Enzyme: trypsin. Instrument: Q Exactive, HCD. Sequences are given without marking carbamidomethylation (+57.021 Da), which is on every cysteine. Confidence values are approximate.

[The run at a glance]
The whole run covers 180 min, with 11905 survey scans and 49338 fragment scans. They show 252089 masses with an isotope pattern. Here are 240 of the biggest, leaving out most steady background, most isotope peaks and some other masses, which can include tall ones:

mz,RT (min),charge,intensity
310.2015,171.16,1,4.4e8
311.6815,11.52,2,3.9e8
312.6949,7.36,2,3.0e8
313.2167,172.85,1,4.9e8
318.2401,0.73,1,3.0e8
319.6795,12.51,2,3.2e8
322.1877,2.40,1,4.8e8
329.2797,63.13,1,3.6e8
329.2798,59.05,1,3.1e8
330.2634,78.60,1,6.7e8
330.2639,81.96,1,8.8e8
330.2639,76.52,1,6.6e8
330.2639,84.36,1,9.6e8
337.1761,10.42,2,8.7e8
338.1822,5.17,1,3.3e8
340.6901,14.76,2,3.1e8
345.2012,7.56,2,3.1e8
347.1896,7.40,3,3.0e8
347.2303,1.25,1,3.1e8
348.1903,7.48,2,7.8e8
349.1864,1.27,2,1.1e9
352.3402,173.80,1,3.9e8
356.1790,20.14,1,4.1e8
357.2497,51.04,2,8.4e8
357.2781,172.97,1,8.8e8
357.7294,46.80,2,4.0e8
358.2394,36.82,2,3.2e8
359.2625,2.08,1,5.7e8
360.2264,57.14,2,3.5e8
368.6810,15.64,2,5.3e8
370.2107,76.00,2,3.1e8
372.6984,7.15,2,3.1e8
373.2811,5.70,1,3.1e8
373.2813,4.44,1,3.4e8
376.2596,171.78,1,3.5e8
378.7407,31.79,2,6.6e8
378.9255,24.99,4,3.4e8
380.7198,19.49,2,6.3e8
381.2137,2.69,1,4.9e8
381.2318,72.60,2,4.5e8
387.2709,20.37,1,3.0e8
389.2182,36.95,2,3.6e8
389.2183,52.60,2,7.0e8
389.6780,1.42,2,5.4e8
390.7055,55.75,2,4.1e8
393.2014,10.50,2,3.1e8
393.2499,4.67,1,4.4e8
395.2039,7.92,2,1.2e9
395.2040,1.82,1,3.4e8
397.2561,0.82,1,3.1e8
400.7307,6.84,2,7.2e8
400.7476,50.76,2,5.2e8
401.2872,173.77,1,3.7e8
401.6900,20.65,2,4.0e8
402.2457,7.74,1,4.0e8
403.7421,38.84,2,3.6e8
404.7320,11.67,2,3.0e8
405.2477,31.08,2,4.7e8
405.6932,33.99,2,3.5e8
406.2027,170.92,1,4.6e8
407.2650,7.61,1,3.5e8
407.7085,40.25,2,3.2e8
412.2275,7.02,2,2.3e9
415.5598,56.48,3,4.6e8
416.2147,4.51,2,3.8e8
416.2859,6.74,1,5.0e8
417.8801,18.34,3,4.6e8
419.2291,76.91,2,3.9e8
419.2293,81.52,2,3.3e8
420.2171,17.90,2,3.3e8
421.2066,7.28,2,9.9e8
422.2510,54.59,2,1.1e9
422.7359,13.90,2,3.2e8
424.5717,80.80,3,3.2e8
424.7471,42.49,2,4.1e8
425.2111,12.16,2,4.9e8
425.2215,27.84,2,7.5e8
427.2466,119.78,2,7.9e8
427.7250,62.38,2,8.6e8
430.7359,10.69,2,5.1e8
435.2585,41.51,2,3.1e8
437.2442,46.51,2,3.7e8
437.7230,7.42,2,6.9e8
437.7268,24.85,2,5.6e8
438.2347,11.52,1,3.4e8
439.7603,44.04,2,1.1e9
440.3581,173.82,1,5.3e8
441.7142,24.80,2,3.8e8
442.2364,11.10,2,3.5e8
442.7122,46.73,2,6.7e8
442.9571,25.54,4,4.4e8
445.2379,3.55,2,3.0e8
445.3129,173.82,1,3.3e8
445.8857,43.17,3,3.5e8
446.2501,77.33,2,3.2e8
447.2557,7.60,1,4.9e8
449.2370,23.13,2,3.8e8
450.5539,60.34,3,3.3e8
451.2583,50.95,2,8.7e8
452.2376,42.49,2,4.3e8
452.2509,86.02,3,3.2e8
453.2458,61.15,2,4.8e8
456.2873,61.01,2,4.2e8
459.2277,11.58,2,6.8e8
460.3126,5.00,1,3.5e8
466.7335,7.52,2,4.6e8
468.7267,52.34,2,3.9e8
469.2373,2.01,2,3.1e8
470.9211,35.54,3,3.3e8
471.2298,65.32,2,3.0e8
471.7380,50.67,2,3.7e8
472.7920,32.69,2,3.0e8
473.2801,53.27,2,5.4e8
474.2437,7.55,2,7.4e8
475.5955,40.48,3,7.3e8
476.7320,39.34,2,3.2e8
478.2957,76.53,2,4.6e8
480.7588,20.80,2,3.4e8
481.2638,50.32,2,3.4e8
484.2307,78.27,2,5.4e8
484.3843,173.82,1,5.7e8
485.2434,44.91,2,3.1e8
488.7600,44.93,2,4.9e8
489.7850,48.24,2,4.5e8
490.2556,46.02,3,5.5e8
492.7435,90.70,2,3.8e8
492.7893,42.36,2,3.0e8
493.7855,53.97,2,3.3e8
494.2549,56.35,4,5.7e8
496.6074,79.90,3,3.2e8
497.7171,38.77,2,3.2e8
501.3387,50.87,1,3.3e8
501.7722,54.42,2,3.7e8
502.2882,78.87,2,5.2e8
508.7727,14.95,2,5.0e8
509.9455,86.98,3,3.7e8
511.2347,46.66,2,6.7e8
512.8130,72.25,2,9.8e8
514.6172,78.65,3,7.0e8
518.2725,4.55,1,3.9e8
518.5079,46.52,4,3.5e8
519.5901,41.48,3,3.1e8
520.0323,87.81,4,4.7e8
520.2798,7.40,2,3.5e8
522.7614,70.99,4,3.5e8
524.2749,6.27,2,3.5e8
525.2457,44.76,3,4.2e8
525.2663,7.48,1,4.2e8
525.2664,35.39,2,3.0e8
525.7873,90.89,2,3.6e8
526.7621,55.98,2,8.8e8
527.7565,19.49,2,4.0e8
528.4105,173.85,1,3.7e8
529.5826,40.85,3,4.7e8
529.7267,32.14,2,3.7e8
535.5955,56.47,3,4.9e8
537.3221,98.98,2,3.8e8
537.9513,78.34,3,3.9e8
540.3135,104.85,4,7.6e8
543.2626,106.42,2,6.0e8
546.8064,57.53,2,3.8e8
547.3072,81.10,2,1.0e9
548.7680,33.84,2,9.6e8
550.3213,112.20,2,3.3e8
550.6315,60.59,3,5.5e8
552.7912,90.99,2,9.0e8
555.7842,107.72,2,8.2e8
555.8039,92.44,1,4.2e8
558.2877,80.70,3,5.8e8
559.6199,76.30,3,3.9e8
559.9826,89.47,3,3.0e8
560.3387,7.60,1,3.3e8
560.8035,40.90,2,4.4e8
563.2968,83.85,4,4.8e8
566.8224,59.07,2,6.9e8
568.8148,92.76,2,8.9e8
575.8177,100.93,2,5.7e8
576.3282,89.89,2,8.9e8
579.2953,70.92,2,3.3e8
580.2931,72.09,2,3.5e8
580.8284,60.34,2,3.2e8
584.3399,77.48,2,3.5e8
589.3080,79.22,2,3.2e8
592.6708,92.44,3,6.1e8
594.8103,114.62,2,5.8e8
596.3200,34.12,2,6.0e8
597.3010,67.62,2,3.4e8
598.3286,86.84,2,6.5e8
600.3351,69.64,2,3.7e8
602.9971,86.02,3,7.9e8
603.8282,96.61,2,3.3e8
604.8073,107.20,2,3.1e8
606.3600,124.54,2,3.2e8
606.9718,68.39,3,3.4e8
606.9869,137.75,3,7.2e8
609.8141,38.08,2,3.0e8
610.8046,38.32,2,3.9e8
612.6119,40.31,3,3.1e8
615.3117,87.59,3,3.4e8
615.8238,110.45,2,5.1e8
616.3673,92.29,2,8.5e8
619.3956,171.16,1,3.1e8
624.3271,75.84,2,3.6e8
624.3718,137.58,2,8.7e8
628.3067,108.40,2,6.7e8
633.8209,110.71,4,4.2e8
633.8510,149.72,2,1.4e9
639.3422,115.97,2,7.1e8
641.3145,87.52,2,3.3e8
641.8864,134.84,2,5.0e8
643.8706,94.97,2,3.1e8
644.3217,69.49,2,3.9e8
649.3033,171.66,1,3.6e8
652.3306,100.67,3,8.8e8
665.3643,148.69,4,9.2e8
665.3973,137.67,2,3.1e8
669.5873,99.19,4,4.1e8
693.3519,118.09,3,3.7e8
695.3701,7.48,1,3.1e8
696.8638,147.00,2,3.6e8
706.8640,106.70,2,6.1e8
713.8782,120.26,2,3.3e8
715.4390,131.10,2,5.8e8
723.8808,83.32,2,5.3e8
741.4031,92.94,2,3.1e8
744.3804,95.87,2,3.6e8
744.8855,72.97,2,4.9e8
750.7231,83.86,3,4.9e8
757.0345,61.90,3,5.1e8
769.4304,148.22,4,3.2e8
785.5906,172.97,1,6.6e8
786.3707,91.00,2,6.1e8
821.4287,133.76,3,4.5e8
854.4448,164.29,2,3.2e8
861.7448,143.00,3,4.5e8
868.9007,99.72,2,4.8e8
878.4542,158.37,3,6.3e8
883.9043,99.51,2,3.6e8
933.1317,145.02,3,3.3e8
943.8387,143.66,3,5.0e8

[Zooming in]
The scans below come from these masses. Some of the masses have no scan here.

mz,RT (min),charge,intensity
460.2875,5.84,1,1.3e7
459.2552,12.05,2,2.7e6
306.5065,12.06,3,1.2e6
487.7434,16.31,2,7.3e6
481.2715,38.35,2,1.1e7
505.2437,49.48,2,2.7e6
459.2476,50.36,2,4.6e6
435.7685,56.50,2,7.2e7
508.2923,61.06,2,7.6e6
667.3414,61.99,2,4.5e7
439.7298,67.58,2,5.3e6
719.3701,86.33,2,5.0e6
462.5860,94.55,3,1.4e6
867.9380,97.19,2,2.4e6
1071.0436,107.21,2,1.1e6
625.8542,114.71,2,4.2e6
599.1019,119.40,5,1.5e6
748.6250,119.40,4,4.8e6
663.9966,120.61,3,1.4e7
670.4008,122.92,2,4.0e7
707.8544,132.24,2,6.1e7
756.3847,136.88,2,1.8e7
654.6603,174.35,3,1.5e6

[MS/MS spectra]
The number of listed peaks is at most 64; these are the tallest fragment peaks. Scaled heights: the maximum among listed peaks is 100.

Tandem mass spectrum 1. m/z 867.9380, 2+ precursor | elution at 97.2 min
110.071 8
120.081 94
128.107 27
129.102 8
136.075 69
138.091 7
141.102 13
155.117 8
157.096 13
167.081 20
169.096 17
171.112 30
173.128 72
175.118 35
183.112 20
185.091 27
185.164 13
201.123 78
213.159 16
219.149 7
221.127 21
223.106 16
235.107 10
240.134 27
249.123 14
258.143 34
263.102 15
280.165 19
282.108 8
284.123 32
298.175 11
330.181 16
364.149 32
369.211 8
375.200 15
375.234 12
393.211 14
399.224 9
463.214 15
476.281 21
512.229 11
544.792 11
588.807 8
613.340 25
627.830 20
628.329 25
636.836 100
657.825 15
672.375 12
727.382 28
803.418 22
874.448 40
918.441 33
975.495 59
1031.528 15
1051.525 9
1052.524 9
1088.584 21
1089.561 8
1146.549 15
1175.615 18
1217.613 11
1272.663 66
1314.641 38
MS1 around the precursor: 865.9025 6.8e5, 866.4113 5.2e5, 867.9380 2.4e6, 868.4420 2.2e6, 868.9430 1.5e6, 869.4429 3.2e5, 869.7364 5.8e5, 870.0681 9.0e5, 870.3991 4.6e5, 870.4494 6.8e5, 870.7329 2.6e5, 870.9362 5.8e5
Ranking:
- IGSYPADIDMANAIQR, probability 90%
Peak identities:
| m/z | ion |
|---|---|
| 136.08 | Imm-Y |
| 171.11 | b2 |
| 175.12 | y1 |
| 240.13 | b3-H2O |
| 258.14 | b3 |
| 284.12 | int. PAD |
| 512.23 | int. PADID |
| 657.83 | y12^2+ |
| 672.38 | y6 |
| 803.42 | y7 |
| 918.44 | y8 |
| 1031.53 | y9 |
| 1146.55 | y10 |
| 1314.64 | y12 |

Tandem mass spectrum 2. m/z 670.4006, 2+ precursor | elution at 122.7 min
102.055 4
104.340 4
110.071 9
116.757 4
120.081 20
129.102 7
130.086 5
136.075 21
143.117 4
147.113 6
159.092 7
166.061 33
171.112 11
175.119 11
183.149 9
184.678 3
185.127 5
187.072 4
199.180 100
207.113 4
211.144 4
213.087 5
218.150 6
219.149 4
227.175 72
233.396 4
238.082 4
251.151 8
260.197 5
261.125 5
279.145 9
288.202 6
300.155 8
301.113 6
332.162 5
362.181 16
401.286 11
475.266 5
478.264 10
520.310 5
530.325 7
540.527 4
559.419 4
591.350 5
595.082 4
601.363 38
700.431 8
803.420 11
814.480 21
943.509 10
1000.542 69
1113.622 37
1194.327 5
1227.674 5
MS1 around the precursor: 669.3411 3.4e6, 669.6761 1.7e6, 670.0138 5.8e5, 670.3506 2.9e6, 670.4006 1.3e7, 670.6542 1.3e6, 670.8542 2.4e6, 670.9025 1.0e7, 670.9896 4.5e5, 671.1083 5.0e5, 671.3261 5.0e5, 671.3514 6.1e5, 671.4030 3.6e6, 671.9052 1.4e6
Ranking:
- ILIGENVAEILR, probability 99%
Peak identities:
| m/z | ion |
|---|---|
| 102.06 | Imm-E |
| 143.12 | int. IG-CO |
| 171.11 | int. IG |
| 175.12 | y1 |
| 187.07 | int. GE |
| 199.18 | a2 |
| 227.18 | b2 |
| 288.20 | y2 |
| 300.16 | int. IGE |
| 301.11 | int. GEN |
| 401.29 | y3 |
| 530.33 | y4 |
| 601.36 | y5 |
| 700.43 | y6 |
| 814.48 | y7 |
| 943.51 | y8 |
| 1000.54 | y9 |
| 1113.62 | y10 |

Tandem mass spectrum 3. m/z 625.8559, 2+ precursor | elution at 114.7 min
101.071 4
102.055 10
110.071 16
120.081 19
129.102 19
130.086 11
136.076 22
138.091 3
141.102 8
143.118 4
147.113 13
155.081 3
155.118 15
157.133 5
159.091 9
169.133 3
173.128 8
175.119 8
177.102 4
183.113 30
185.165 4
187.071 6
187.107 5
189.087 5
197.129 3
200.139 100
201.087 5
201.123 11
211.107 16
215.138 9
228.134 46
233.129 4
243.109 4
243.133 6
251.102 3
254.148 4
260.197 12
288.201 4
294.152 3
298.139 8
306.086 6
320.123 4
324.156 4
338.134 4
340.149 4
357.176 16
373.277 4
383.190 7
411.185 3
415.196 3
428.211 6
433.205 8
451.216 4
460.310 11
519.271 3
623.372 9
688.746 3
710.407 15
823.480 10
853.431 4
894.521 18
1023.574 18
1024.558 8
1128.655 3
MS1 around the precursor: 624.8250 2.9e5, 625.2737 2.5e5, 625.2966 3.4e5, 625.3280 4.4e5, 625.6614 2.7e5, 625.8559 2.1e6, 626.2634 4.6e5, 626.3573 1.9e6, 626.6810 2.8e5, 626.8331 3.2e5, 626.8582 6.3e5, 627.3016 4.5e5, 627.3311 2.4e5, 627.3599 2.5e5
Ranking:
- NLEALSYSLLK, probability 99%
Peak identities:
| m/z | ion |
|---|---|
| 102.06 | Imm-E |
| 129.10 | y1-H2O |
| 130.09 | y1-NH3 |
| 136.08 | Imm-Y |
| 147.11 | y1 |
| 173.13 | int. LS-CO |
| 183.11 | int. LS-H2O |
| 200.14 | a2 |
| 201.09 | int. EA |
| 201.12 | int. LS |
| 211.11 | b2-NH3 |
| 215.14 | int. LE-CO |
| 228.13 | b2 |
| 243.13 | int. LE |
| 251.10 | int. SY |
| 260.20 | y2 |
| 320.12 | int. SYS-H2O |
| 338.13 | int. SYS |
| 340.15 | b3-NH3 |
| 357.18 | b3 |
| 373.28 | y3 |
| 411.19 | b4-NH3 |
| 428.21 | b4 |
| 451.22 | int. LSYS |
| 460.31 | y4 |
| 623.37 | y5 |
| 710.41 | y6 |
| 823.48 | y7 |
| 894.52 | y8 |
| 1023.57 | y9 |

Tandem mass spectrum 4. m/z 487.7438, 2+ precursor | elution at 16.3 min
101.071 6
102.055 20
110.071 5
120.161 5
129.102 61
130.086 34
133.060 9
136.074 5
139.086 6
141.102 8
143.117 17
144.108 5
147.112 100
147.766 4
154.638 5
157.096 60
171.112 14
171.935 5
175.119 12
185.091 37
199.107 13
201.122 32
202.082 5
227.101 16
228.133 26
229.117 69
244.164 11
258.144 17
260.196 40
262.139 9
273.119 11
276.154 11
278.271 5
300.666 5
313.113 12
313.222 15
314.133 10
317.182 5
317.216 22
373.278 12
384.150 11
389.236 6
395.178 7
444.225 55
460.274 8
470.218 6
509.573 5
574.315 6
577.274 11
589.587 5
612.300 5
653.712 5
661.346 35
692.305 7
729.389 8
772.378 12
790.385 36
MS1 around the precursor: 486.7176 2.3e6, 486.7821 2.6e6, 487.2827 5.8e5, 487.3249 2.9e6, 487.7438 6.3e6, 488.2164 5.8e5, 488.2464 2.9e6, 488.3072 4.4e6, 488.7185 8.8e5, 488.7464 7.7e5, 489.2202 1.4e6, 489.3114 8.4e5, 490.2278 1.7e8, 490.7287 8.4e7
Ranking:
- SPESNALEK, probability 99%
Peak identities:
| m/z | ion |
|---|---|
| 102.06 | Imm-E |
| 129.10 | y1-H2O |
| 130.09 | y1-NH3 |
| 147.11 | y1 |
| 157.10 | a2 |
| 185.09 | b2 |
| 199.11 | int. PE-CO |
| 202.08 | int. SN |
| 227.10 | int. PE |
| 258.14 | y2-H2O |
| 273.12 | int. SNA |
| 276.15 | y2 |
| 314.13 | b3 |
| 389.24 | y3 |
| 444.23 | y8^2+ |
| 460.27 | y4 |
| 574.32 | y5 |
| 612.30 | int. PESNAL |
| 661.35 | y6 |
| 772.38 | y7-H2O |
| 790.39 | y7 |

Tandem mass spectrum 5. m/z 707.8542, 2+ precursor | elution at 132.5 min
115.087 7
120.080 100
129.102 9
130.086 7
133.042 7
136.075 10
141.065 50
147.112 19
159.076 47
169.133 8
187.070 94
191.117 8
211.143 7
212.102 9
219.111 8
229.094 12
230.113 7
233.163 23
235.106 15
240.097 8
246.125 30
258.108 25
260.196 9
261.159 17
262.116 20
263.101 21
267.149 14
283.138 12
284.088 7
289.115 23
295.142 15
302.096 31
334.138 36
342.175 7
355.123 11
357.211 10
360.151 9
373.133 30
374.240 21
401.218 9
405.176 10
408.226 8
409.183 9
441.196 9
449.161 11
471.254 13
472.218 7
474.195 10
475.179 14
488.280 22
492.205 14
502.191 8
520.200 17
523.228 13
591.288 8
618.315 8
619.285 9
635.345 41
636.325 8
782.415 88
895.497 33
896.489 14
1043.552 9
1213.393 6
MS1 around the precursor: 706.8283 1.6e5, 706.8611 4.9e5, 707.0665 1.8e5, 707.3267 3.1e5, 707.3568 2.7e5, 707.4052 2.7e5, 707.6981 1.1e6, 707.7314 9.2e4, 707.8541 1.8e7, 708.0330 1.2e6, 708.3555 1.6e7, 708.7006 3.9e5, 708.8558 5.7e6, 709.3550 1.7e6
Ranking:
- ADADFIFFNNLK, probability 99%
Peak identities:
| m/z | ion |
|---|---|
| 120.08 | Imm-F |
| 129.10 | y1-H2O |
| 130.09 | y1-NH3 |
| 147.11 | y1 |
| 159.08 | a2 |
| 187.07 | b2 |
| 229.09 | int. NN |
| 230.11 | a3 |
| 233.16 | int. FI-CO |
| 235.11 | int. DF-CO |
| 240.10 | b3-H2O |
| 258.11 | b3 |
| 260.20 | y2 |
| 261.16 | int. FI |
| 262.12 | int. FN |
| 263.10 | int. DF |
| 267.15 | int. FF-CO |
| 295.14 | int. FF |
| 302.10 | int. DAD |
| 334.14 | int. ADF |
| 342.18 | int. NNL |
| 355.12 | b4-H2O |
| 357.21 | y3-NH3 |
| 373.13 | b4 |
| 374.24 | y3 |
| 408.23 | int. FIF |
| 409.18 | int. FFN |
| 449.16 | int. DADF |
| 471.25 | y4-NH3 |
| 488.28 | y4 |
| 492.21 | a5 |
| 502.19 | b5-H2O |
| 520.20 | b5 |
| 523.23 | int. FFNN |
| 618.32 | y5-NH3 |
| 635.35 | y5 |
| 782.42 | y6 |
| 895.50 | y7 |

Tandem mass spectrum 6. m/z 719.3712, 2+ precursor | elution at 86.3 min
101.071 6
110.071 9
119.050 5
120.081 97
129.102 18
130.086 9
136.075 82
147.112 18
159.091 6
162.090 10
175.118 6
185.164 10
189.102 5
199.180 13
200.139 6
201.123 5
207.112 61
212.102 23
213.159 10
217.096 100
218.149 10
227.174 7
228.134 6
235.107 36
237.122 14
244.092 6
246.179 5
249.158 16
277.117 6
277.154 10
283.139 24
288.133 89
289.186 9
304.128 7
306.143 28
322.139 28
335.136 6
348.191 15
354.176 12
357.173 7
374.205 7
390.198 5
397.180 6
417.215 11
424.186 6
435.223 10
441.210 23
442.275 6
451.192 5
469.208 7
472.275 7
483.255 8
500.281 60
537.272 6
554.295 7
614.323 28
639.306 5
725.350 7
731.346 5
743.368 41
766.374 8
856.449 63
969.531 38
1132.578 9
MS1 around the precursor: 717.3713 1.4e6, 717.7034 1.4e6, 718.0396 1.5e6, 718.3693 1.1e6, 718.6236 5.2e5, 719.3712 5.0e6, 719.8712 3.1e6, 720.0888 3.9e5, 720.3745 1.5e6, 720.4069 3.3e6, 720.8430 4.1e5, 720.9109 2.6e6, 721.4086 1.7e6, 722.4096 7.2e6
Ranking:
- FSAYLLENPNAAK, probability 99%
Peak identities:
| m/z | ion |
|---|---|
| 120.08 | Imm-F |
| 129.10 | y1-H2O |
| 130.09 | y1-NH3 |
| 136.08 | Imm-Y |
| 147.11 | y1 |
| 199.18 | int. LL-CO |
| 200.14 | y2-H2O |
| 201.12 | y2-NH3 |
| 207.11 | a2 |
| 212.10 | int. NP |
| 217.10 | b2-H2O |
| 218.15 | y2 |
| 227.17 | int. LL |
| 235.11 | b2 |
| 244.09 | int. EN |
| 249.16 | int. YL-CO |
| 277.15 | int. YL |
| 283.14 | int. PNA |
| 288.13 | b3-H2O |
| 289.19 | y3 |
| 304.13 | int. SAY-H2O |
| 306.14 | b3 |
| 322.14 | int. SAY |
| 348.19 | int. AYL |
| 354.18 | int. PNAA |
| 357.17 | int. LEN |
| 397.18 | int. NPNA |
| 435.22 | int. SAYL |
| 441.21 | a4 |
| 451.19 | b4-H2O |
| 469.21 | b4 |
| 483.26 | y5-NH3 |
| 500.28 | y5 |
| 614.32 | y6 |
| 725.35 | y7-H2O |
| 743.37 | y7 |
| 856.45 | y8 |
| 969.53 | y9 |

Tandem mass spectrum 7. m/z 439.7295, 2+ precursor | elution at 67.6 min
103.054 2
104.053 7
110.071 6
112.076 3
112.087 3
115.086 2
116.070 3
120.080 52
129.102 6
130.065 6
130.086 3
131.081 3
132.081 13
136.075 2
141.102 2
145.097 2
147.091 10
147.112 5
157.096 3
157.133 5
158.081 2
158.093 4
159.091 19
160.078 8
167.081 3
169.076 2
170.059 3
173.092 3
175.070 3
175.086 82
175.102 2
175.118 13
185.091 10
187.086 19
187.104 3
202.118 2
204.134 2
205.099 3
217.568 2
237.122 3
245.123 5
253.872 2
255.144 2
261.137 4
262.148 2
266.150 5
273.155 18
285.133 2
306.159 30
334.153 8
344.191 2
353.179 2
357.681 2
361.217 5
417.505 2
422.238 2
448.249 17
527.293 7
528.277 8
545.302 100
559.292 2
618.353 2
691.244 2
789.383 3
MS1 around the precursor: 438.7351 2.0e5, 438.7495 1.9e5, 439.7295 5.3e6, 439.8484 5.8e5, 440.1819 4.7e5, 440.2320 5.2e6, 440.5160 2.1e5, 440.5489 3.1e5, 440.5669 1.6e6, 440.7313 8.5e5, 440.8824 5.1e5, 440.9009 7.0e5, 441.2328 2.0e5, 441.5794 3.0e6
Ranking:
- FWPSVSR, probability 98%
Peak identities:
| m/z | ion |
|---|---|
| 112.09 | Imm-R-NH3 |
| 120.08 | Imm-F |
| 157.10 | int. PS-CO |
| 158.09 | y1-NH3 |
| 159.09 | Imm-W |
| 167.08 | int. PS-H2O |
| 175.12 | y1 |
| 185.09 | int. PS |
| 245.12 | y2-NH3 |
| 262.15 | y2 |
| 273.16 | y5^2+ |
| 306.16 | a2 |
| 334.15 | b2 |
| 344.19 | y3-NH3 |
| 357.68 | y6-NH3^2+ |
| 361.22 | y3 |
| 448.25 | y4 |
| 527.29 | y5-H2O |
| 528.28 | y5-NH3 |
| 545.30 | y5 |

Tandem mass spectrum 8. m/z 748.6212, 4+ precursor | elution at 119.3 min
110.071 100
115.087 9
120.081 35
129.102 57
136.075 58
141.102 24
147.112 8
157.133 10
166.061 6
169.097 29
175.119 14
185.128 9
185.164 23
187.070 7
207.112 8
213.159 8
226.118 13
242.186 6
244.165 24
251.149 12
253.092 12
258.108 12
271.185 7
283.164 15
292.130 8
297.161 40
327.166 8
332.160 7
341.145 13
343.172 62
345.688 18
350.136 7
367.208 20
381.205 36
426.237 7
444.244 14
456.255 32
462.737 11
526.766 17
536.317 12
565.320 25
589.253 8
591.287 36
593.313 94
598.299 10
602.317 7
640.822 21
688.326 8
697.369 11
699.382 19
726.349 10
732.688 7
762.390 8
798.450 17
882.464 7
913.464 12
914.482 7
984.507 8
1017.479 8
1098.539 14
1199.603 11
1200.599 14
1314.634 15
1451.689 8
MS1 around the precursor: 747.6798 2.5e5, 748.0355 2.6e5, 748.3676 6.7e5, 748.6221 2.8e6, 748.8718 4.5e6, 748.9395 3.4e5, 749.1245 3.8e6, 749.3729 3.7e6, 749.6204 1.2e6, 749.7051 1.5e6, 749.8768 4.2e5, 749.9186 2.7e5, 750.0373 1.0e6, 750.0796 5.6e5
Ranking:
- RADIHPAYQEVLFHDTNADVYFLTR, probability 99%
Peak identities:
| m/z | ion |
|---|---|
| 110.07 | Imm-H |
| 120.08 | Imm-F |
| 136.08 | Imm-Y |
| 141.10 | int. PA-CO |
| 169.10 | int. PA |
| 175.12 | y1 |
| 185.16 | int. VL-CO |
| 187.07 | int. AD |
| 213.16 | int. VL |
| 251.15 | int. IH |
| 253.09 | int. HD |
| 258.11 | int. QE |
| 292.13 | int. YQ |
| 297.16 | b5^2+ |
| 332.16 | int. PAY |
| 343.17 | b3 |
| 345.69 | b6^2+ |
| 381.21 | b7^2+ |
| 456.26 | b4 |
| 462.74 | b8^2+ |
| 526.77 | b9^2+ |
| 536.32 | y4 |
| 565.32 | a5 |
| 591.29 | b10^2+ |
| 593.31 | b5 |
| 598.30 | b15^3+ |
| 640.82 | b11^2+ |
| 688.33 | int. PAYQEV |
| 697.37 | b12^2+ |
| 699.38 | y5 |
| 726.35 | y12^2+ |
| 762.39 | b13-NH3^2+ |
| 798.45 | y6 |
| 984.51 | y8 |
| 1199.60 | y10 |
| 1200.60 | y10 iso1 |
| 1314.63 | y11 |
| 1451.69 | y12 |

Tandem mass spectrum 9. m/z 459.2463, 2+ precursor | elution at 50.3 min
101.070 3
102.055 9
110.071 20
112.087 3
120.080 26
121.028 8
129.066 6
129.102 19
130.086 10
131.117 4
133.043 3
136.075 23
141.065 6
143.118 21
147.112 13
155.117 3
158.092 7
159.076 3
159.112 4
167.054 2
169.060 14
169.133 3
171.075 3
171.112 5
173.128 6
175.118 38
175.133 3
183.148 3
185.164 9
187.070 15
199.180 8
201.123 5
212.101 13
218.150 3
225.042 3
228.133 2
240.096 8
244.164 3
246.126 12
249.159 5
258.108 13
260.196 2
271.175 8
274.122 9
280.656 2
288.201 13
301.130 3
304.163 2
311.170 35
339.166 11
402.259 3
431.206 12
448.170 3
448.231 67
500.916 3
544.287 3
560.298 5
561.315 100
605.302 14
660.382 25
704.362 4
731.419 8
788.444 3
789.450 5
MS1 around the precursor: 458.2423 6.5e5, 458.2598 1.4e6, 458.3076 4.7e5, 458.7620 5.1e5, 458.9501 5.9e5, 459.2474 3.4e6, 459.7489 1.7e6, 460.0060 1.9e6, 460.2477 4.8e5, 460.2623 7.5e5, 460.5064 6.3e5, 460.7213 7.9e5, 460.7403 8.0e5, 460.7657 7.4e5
Ranking:
- EGAVICLR, probability 99%
Peak identities:
| m/z | ion |
|---|---|
| 101.07 | int. GA-CO |
| 102.06 | a1 |
| 112.09 | Imm-R-NH3 |
| 129.07 | int. GA |
| 133.04 | Imm-C(cam) |
| 143.12 | int. AV-CO |
| 158.09 | y1-NH3 |
| 159.08 | a2 |
| 169.06 | b2-H2O |
| 171.11 | int. AV |
| 175.12 | y1 |
| 187.07 | b2 |
| 228.13 | int. GAV |
| 240.10 | b3-H2O |
| 246.13 | int. IC-CO |
| 258.11 | b3 |
| 271.18 | y2-NH3 |
| 274.12 | int. IC |
| 288.20 | y2 |
| 339.17 | b4-H2O |
| 431.21 | y3-NH3 |
| 448.23 | y3 |
| 544.29 | y4-NH3 |
| 561.32 | y4 |
| 660.38 | y5 |
| 731.42 | y6 |
| 788.44 | y7 |

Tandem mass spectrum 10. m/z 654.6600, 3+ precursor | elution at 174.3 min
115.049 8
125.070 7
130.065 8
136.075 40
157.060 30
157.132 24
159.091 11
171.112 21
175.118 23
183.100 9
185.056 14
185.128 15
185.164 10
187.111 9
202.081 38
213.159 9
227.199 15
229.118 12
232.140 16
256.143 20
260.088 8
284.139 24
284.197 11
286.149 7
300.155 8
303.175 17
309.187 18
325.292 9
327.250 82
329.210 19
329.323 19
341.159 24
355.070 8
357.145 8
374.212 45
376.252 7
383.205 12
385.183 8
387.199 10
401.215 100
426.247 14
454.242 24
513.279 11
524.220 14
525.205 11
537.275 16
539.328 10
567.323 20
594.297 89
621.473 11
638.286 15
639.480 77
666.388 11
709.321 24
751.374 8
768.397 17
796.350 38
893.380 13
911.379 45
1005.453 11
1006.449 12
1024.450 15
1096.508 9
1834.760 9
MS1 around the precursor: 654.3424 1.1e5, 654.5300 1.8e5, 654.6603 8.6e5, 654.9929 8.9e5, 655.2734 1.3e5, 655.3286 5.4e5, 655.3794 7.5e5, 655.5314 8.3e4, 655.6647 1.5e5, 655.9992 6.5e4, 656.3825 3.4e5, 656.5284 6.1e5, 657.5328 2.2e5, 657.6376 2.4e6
Ranking: unidentified

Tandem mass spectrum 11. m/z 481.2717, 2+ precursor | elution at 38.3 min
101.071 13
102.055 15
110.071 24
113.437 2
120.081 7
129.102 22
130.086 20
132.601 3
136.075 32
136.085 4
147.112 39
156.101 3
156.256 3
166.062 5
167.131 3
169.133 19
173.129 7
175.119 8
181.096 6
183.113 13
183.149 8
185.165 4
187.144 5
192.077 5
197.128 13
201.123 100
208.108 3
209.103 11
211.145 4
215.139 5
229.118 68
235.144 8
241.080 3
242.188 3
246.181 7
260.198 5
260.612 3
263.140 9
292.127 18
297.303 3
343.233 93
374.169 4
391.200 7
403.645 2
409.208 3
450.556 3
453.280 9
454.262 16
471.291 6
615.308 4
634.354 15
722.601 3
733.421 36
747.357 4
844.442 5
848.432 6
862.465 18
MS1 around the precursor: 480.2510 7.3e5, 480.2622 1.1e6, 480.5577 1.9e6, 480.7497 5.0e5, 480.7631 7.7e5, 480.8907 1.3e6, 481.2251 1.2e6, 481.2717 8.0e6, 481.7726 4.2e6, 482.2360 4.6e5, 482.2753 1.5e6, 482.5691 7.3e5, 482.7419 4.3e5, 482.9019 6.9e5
Ranking:
- VEVYQPVK, probability 99%
Peak identities:
| m/z | ion |
|---|---|
| 101.07 | Imm-Q |
| 102.06 | Imm-E |
| 129.10 | y1-H2O |
| 130.09 | y1-NH3 |
| 136.08 | Imm-Y |
| 147.11 | y1 |
| 169.13 | int. PV-CO |
| 197.13 | int. PV |
| 201.12 | a2 |
| 229.12 | b2 |
| 235.14 | int. VY-CO |
| 246.18 | y2 |
| 263.14 | int. VY |
| 292.13 | int. YQ |
| 343.23 | y3 |
| 391.20 | int. VYQ |
| 453.28 | y4-H2O |
| 454.26 | y4-NH3 |
| 471.29 | y4 |
| 634.35 | y5 |
| 733.42 | y6 |
| 862.47 | y7 |

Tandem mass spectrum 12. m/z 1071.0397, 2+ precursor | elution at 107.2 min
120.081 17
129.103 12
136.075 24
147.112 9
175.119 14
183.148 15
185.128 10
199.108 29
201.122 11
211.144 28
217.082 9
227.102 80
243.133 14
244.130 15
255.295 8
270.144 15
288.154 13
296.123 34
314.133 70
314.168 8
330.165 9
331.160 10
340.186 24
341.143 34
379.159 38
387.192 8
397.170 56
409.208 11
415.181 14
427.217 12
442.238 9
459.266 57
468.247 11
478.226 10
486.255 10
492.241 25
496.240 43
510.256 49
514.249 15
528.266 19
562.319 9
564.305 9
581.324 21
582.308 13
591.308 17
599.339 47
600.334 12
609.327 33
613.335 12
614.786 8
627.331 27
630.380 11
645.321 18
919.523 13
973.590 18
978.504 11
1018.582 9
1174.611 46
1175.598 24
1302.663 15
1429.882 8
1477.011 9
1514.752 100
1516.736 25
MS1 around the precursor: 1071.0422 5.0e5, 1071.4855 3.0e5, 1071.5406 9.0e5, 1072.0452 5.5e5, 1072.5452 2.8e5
Ranking:
- LPESTVPDQPVSFVADNGIR, probability 99%
Peak identities:
| m/z | ion |
|---|---|
| 120.08 | Imm-F |
| 175.12 | y1 |
| 183.15 | a2 |
| 211.14 | b2 |
| 270.14 | int. STV-H2O |
| 288.15 | int. STV |
| 296.12 | int. PES-H2O |
| 314.13 | int. PES |
| 340.19 | b3 |
| 341.14 | int. PDQ |
| 409.21 | b4-H2O |
| 415.18 | int. PEST |
| 427.22 | b4 |
| 442.24 | y4-NH3 |
| 459.27 | y4 |
| 510.26 | b5-H2O |
| 514.25 | int. PESTV |
| 528.27 | b5 |
| 599.34 | a6 |
| 609.33 | b6-H2O |
| 627.33 | b6 |
| 645.32 | y6 |
| 978.50 | y9 |
| 1174.61 | y11 |
| 1302.66 | y12 |
| 1514.75 | y14 |

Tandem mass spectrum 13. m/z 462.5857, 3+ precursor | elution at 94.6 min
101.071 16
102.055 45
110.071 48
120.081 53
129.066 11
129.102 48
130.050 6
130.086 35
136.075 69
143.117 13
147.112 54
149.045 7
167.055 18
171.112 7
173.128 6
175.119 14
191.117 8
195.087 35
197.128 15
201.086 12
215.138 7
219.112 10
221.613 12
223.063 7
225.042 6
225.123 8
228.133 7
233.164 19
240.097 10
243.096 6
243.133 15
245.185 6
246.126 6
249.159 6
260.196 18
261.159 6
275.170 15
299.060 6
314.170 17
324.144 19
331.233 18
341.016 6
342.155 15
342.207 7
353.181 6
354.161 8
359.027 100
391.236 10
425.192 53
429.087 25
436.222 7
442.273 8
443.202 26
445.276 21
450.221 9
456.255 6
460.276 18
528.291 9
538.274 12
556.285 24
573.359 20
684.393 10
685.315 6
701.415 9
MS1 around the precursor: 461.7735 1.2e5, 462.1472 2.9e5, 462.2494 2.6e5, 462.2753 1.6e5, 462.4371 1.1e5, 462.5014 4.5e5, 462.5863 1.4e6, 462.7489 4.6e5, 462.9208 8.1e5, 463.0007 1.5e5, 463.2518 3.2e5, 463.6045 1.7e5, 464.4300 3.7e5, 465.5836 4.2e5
Ranking:
- HGFTLEQIEALK, probability 99%
Peak identities:
| m/z | ion |
|---|---|
| 101.07 | Imm-Q |
| 102.06 | Imm-E |
| 110.07 | Imm-H |
| 120.08 | Imm-F |
| 129.10 | y1-H2O |
| 130.09 | y1-NH3 |
| 147.11 | y1 |
| 195.09 | b2 |
| 197.13 | int. TL-H2O |
| 201.09 | int. EA |
| 215.14 | int. TL |
| 225.12 | int. LE-H2O |
| 243.13 | int. LE |
| 260.20 | y2 |
| 314.17 | int. IEA |
| 324.14 | b3-H2O |
| 331.23 | y3 |
| 342.16 | b3 |
| 342.21 | y6-H2O^2+ |
| 425.19 | b4-H2O |
| 443.20 | b4 |
| 460.28 | y4 |
| 528.29 | a5 |
| 538.27 | b5-H2O |
| 556.29 | b5 |
| 573.36 | y5 |
| 684.39 | y6-NH3 |
| 701.42 | y6 |

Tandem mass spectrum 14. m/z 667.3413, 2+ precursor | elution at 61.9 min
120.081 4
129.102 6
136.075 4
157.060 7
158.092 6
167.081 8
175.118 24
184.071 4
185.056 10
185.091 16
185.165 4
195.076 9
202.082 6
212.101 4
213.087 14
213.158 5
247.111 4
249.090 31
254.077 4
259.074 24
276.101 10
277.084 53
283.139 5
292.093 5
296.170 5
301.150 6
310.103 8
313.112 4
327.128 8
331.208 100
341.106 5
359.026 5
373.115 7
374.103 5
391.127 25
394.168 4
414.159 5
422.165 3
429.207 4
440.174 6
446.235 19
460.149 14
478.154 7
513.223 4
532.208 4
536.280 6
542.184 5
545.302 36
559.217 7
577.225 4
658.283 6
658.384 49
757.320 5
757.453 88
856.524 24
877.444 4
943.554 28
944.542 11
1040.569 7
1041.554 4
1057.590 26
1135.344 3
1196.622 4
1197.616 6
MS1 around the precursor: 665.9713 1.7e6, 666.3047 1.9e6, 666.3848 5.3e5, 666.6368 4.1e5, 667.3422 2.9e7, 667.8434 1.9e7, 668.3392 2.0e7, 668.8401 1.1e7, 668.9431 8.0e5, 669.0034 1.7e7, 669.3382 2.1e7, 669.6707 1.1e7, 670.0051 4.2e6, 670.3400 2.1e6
Ranking:
- M[Oxidation]ENSVVIVDGVR, probability 99%
Peak identities:
| m/z | ion |
|---|---|
| 158.09 | y1-NH3 |
| 175.12 | y1 |
| 184.07 | int. NS-H2O |
| 185.17 | int. VI-CO |
| 202.08 | int. NS |
| 213.09 | b2-CH4SO |
| 213.16 | int. VI |
| 249.09 | a2 |
| 259.07 | b2-H2O |
| 277.08 | b2 |
| 283.14 | int. NSV-H2O |
| 301.15 | int. NSV |
| 327.13 | b3-CH4SO |
| 331.21 | y3 |
| 373.12 | b3-H2O |
| 374.10 | b3-NH3 |
| 391.13 | b3 |
| 414.16 | b4-CH4SO |
| 429.21 | y4-NH3 |
| 446.24 | y4 |
| 460.15 | b4-H2O |
| 478.15 | b4 |
| 545.30 | y5 |
| 559.22 | b5-H2O |
| 577.23 | b5 |
| 658.28 | b6-H2O |
| 658.38 | y6 |
| 757.45 | y7 |
| 856.52 | y8 |
| 943.55 | y9 |
| 1040.57 | y10-NH3 |
| 1057.59 | y10 |

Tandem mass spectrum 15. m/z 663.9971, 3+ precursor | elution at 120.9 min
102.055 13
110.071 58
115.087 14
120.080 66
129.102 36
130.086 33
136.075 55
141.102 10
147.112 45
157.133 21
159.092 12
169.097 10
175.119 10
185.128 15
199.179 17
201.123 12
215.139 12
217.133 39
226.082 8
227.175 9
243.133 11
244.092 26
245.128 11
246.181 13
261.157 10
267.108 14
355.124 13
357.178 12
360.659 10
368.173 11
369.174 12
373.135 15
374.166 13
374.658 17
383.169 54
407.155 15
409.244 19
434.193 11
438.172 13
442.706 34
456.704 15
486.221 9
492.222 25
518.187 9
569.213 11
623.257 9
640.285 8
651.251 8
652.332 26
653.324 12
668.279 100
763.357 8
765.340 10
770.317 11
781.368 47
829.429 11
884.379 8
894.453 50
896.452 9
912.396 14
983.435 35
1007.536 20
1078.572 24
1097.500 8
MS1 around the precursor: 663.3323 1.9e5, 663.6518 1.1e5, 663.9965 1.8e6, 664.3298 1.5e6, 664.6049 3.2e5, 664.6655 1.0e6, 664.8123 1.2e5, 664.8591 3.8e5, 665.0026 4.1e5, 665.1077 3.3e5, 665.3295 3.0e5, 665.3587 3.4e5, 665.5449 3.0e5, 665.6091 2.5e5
Ranking:
- VMHEGNPFAILENEYVK, probability 99%
Peak identities:
| m/z | ion |
|---|---|
| 102.06 | Imm-E |
| 110.07 | Imm-H |
| 120.08 | Imm-F |
| 129.10 | y1-H2O |
| 130.09 | y1-NH3 |
| 136.08 | Imm-Y |
| 147.11 | y1 |
| 157.13 | int. AI-CO |
| 185.13 | int. AI |
| 199.18 | int. IL-CO |
| 215.14 | int. LE-CO |
| 217.13 | int. PF-CO |
| 226.08 | int. EN-H2O |
| 227.18 | int. IL |
| 243.13 | int. LE |
| 244.09 | int. EN |
| 245.13 | int. PF |
| 246.18 | y2 |
| 267.11 | int. HE |
| 355.12 | int. ENE-H2O |
| 357.18 | int. LEN |
| 368.17 | b3 |
| 373.14 | int. ENE |
| 374.17 | b7-H2O^2+ |
| 374.66 | b7-NH3^2+ |
| 383.17 | b7^2+ |
| 407.16 | int. NEY |
| 409.24 | y3 |
| 438.17 | int. HEGN |
| 456.70 | b8^2+ |
| 492.22 | b9^2+ |
| 640.29 | a6 |
| 651.25 | b6-NH3 |
| 652.33 | y5 |
| 668.28 | b6 |
| 763.36 | y6-H2O |
| 765.34 | b7 |
| 781.37 | y6 |
| 894.45 | y7 |
| 912.40 | b8 |
| 983.44 | b9 |
| 1007.54 | y8 |
| 1078.57 | y9 |

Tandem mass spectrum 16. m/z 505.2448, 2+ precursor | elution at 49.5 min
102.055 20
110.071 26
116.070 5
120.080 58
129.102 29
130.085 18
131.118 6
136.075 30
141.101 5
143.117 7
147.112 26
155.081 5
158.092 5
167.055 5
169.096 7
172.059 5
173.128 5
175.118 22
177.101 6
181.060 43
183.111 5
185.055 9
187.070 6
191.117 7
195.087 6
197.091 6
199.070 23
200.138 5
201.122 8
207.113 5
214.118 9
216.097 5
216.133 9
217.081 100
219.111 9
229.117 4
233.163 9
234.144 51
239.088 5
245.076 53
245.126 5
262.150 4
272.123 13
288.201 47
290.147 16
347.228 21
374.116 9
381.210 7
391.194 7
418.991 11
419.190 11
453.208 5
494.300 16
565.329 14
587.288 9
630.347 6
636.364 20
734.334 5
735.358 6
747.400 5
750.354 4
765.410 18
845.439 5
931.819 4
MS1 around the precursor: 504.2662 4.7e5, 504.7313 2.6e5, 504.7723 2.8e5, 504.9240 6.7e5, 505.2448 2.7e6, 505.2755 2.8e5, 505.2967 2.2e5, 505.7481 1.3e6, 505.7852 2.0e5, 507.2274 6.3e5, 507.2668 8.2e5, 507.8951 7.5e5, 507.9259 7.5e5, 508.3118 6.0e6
Ranking:
- DEEAAFISK, probability 99%
Peak identities:
| m/z | ion |
|---|---|
| 102.06 | Imm-E |
| 120.08 | Imm-F |
| 129.10 | y1-H2O |
| 130.09 | y1-NH3 |
| 147.11 | y1 |
| 173.13 | int. IS-CO |
| 183.11 | int. IS-H2O |
| 191.12 | int. AF-CO |
| 201.12 | int. IS |
| 216.13 | y2-H2O |
| 217.08 | a2 |
| 219.11 | int. AF |
| 234.14 | y2 |
| 245.08 | b2 |
| 272.12 | int. EAA |
| 290.15 | int. AAF |
| 347.23 | y3 |
| 374.12 | b3 |
| 419.19 | int. EAAF |
| 494.30 | y4 |
| 565.33 | y5 |
| 636.36 | y6 |
| 747.40 | y7-H2O |
| 765.41 | y7 |

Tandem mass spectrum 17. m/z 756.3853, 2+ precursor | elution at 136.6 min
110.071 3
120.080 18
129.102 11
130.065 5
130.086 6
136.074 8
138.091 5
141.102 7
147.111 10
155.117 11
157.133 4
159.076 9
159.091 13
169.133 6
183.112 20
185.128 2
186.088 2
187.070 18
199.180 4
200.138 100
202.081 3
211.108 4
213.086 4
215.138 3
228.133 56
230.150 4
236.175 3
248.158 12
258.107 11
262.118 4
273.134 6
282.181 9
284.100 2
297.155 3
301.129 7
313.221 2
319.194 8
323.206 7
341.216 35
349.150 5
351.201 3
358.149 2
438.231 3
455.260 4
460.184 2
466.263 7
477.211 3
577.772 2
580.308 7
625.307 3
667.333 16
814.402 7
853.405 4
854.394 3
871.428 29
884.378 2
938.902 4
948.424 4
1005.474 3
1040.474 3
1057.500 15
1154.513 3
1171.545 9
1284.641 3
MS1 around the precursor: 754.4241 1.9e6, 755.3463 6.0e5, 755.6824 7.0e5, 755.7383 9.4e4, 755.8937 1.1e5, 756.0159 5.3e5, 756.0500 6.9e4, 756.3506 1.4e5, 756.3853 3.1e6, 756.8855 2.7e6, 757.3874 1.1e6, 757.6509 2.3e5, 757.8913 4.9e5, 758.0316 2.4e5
Ranking:
- NLLNWGFSNFATK, probability 99%
Peak identities:
| m/z | ion |
|---|---|
| 120.08 | Imm-F |
| 129.10 | y1-H2O |
| 130.09 | y1-NH3 |
| 147.11 | y1 |
| 159.09 | Imm-W |
| 200.14 | a2 |
| 202.08 | int. SN |
| 211.11 | b2-NH3 |
| 228.13 | b2 |
| 230.15 | y2-H2O |
| 248.16 | y2 |
| 262.12 | int. NF |
| 273.13 | int. NW-CO |
| 301.13 | int. NW |
| 313.22 | a3 |
| 319.19 | y3 |
| 323.21 | b3-H2O |
| 341.22 | b3 |
| 349.15 | int. FSN |
| 358.15 | int. NWG |
| 438.23 | b4-NH3 |
| 455.26 | b4 |
| 466.26 | y4 |
| 577.77 | y10-NH3^2+ |
| 580.31 | y5 |
| 667.33 | y6 |
| 814.40 | y7 |
| 853.41 | y8-H2O |
| 854.39 | y8-NH3 |
| 871.43 | y8 |
| 1040.47 | y9-NH3 |
| 1057.50 | y9 |
| 1154.51 | y10-NH3 |
| 1171.55 | y10 |
| 1284.64 | y11 |

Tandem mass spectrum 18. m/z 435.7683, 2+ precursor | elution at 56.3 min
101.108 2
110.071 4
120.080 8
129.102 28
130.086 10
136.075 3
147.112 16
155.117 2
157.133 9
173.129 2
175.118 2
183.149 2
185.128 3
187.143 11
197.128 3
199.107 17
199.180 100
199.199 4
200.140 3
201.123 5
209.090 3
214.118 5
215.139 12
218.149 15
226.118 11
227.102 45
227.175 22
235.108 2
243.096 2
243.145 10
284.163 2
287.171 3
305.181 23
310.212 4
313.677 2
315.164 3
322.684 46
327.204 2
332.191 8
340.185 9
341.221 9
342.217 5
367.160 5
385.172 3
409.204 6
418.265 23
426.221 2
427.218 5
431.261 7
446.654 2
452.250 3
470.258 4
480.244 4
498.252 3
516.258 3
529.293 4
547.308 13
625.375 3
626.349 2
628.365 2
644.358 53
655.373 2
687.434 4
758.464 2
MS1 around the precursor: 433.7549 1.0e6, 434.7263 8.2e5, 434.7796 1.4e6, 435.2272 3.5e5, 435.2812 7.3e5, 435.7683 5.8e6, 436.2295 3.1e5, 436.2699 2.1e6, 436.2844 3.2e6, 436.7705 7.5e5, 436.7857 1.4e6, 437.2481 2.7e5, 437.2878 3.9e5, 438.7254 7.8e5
Ranking:
- LLPEISAK, probability 85%
- LIPEISAK, probability 10%
I/L variants: identical fragment masses.
Peak identities, assuming the first:
| m/z | ion |
|---|---|
| 101.11 | Imm-K |
| 129.10 | y1-H2O |
| 130.09 | y1-NH3 |
| 147.11 | y1 |
| 199.11 | int. PE-CO |
| 199.18 | a2 |
| 200.14 | y2-H2O |
| 201.12 | y2-NH3 |
| 209.09 | int. PE-H2O |
| 218.15 | y2 |
| 227.10 | int. PE |
| 227.18 | b2 |
| 287.17 | y3-H2O |
| 305.18 | y3 |
| 313.68 | y6-H2O^2+ |
| 322.68 | y6^2+ |
| 340.19 | int. LPE |
| 418.27 | y4 |
| 427.22 | int. PEIS |
| 498.25 | int. PEISA |
| 529.29 | y5-H2O |
| 547.31 | y5 |
| 626.35 | y6-H2O |
| 644.36 | y6 |

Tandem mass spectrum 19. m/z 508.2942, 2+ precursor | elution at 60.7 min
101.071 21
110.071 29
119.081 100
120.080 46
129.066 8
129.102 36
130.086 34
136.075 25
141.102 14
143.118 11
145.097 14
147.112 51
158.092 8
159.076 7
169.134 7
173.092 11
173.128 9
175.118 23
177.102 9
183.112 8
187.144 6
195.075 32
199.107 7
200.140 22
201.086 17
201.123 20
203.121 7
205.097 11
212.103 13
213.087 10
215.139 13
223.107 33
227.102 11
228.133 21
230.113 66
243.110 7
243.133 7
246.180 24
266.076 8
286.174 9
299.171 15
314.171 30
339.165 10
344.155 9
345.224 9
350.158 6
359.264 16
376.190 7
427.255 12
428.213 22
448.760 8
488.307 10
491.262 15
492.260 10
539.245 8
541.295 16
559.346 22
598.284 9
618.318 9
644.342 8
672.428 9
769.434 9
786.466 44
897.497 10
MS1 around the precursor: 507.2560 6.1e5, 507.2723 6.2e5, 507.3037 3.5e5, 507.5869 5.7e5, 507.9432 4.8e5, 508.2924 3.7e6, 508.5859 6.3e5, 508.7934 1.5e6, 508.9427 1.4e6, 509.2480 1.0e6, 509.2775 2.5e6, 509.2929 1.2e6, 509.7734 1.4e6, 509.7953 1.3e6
Ranking:
- TQNLAELVK, probability 99%
Peak identities:
| m/z | ion |
|---|---|
| 101.07 | Imm-Q |
| 129.10 | y1-H2O |
| 130.09 | y1-NH3 |
| 147.11 | y1 |
| 212.10 | b2-H2O |
| 213.09 | b2-NH3 |
| 230.11 | b2 |
| 246.18 | y2 |
| 299.17 | int. NLA |
| 314.17 | int. LAE |
| 344.16 | b3 |
| 359.26 | y3 |
| 427.26 | int. LAEL |
| 428.21 | int. NLAE |
| 448.76 | y8-H2O^2+ |
| 488.31 | y4 |
| 559.35 | y5 |
| 672.43 | y6 |
| 786.47 | y7 |
| 897.50 | y8-NH3 |

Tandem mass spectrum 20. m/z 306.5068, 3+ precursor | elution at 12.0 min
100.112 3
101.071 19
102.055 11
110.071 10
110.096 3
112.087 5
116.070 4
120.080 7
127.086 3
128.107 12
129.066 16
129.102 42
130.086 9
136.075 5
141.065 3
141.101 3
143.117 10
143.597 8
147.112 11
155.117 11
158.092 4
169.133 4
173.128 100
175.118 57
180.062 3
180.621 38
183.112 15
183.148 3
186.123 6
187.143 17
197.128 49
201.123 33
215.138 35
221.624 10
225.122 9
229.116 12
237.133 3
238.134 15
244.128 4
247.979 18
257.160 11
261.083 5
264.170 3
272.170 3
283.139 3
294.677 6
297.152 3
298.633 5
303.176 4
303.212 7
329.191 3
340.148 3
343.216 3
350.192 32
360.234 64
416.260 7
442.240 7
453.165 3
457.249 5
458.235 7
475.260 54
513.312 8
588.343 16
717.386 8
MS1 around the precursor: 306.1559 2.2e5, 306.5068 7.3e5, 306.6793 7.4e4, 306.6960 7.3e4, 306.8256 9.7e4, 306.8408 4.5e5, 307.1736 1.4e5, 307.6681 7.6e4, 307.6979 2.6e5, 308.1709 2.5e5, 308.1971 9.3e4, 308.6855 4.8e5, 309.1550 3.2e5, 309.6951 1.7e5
Ranking:
- TVEIDGKR, probability 99%
Peak identities:
| m/z | ion |
|---|---|
| 102.06 | Imm-E |
| 112.09 | Imm-R-NH3 |
| 143.60 | y2-NH3^2+ |
| 158.09 | y1-NH3 |
| 173.13 | a2 |
| 175.12 | y1 |
| 180.62 | y3^2+ |
| 183.11 | b2-H2O |
| 186.12 | int. GK |
| 201.12 | b2 |
| 229.12 | int. VE |
| 238.13 | y4^2+ |
| 294.68 | y5^2+ |
| 303.21 | y2 |
| 350.19 | y6-H2O^2+ |
| 360.23 | y3 |
| 457.25 | y4-H2O |
| 458.24 | y4-NH3 |
| 475.26 | y4 |
| 588.34 | y5 |
| 717.39 | y6 |

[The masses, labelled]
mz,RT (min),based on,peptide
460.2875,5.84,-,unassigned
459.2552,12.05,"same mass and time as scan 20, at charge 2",TVEIDGKR
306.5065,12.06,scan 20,TVEIDGKR
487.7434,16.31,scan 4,SPESNALEK
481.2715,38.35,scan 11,VEVYQPVK
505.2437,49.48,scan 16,DEEAAFISK
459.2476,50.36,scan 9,EGAVICLR
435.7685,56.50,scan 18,LLPEISAK
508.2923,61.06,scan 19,TQNLAELVK
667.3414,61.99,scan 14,M[Oxidation]ENSVVIVDGVR
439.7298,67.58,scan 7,FWPSVSR
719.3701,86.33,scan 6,FSAYLLENPNAAK
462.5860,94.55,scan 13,HGFTLEQIEALK
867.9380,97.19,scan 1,IGSYPADIDMANAIQR
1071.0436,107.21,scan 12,LPESTVPDQPVSFVADNGIR
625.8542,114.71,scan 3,NLEALSYSLLK
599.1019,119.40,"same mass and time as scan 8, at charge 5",RADIHPAYQEVLFHDTNADVYFLTR
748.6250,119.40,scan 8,RADIHPAYQEVLFHDTNADVYFLTR
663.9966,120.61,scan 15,VMHEGNPFAILENEYVK
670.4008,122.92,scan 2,ILIGENVAEILR
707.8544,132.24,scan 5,ADADFIFFNNLK
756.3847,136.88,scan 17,NLLNWGFSNFATK
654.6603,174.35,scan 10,unassigned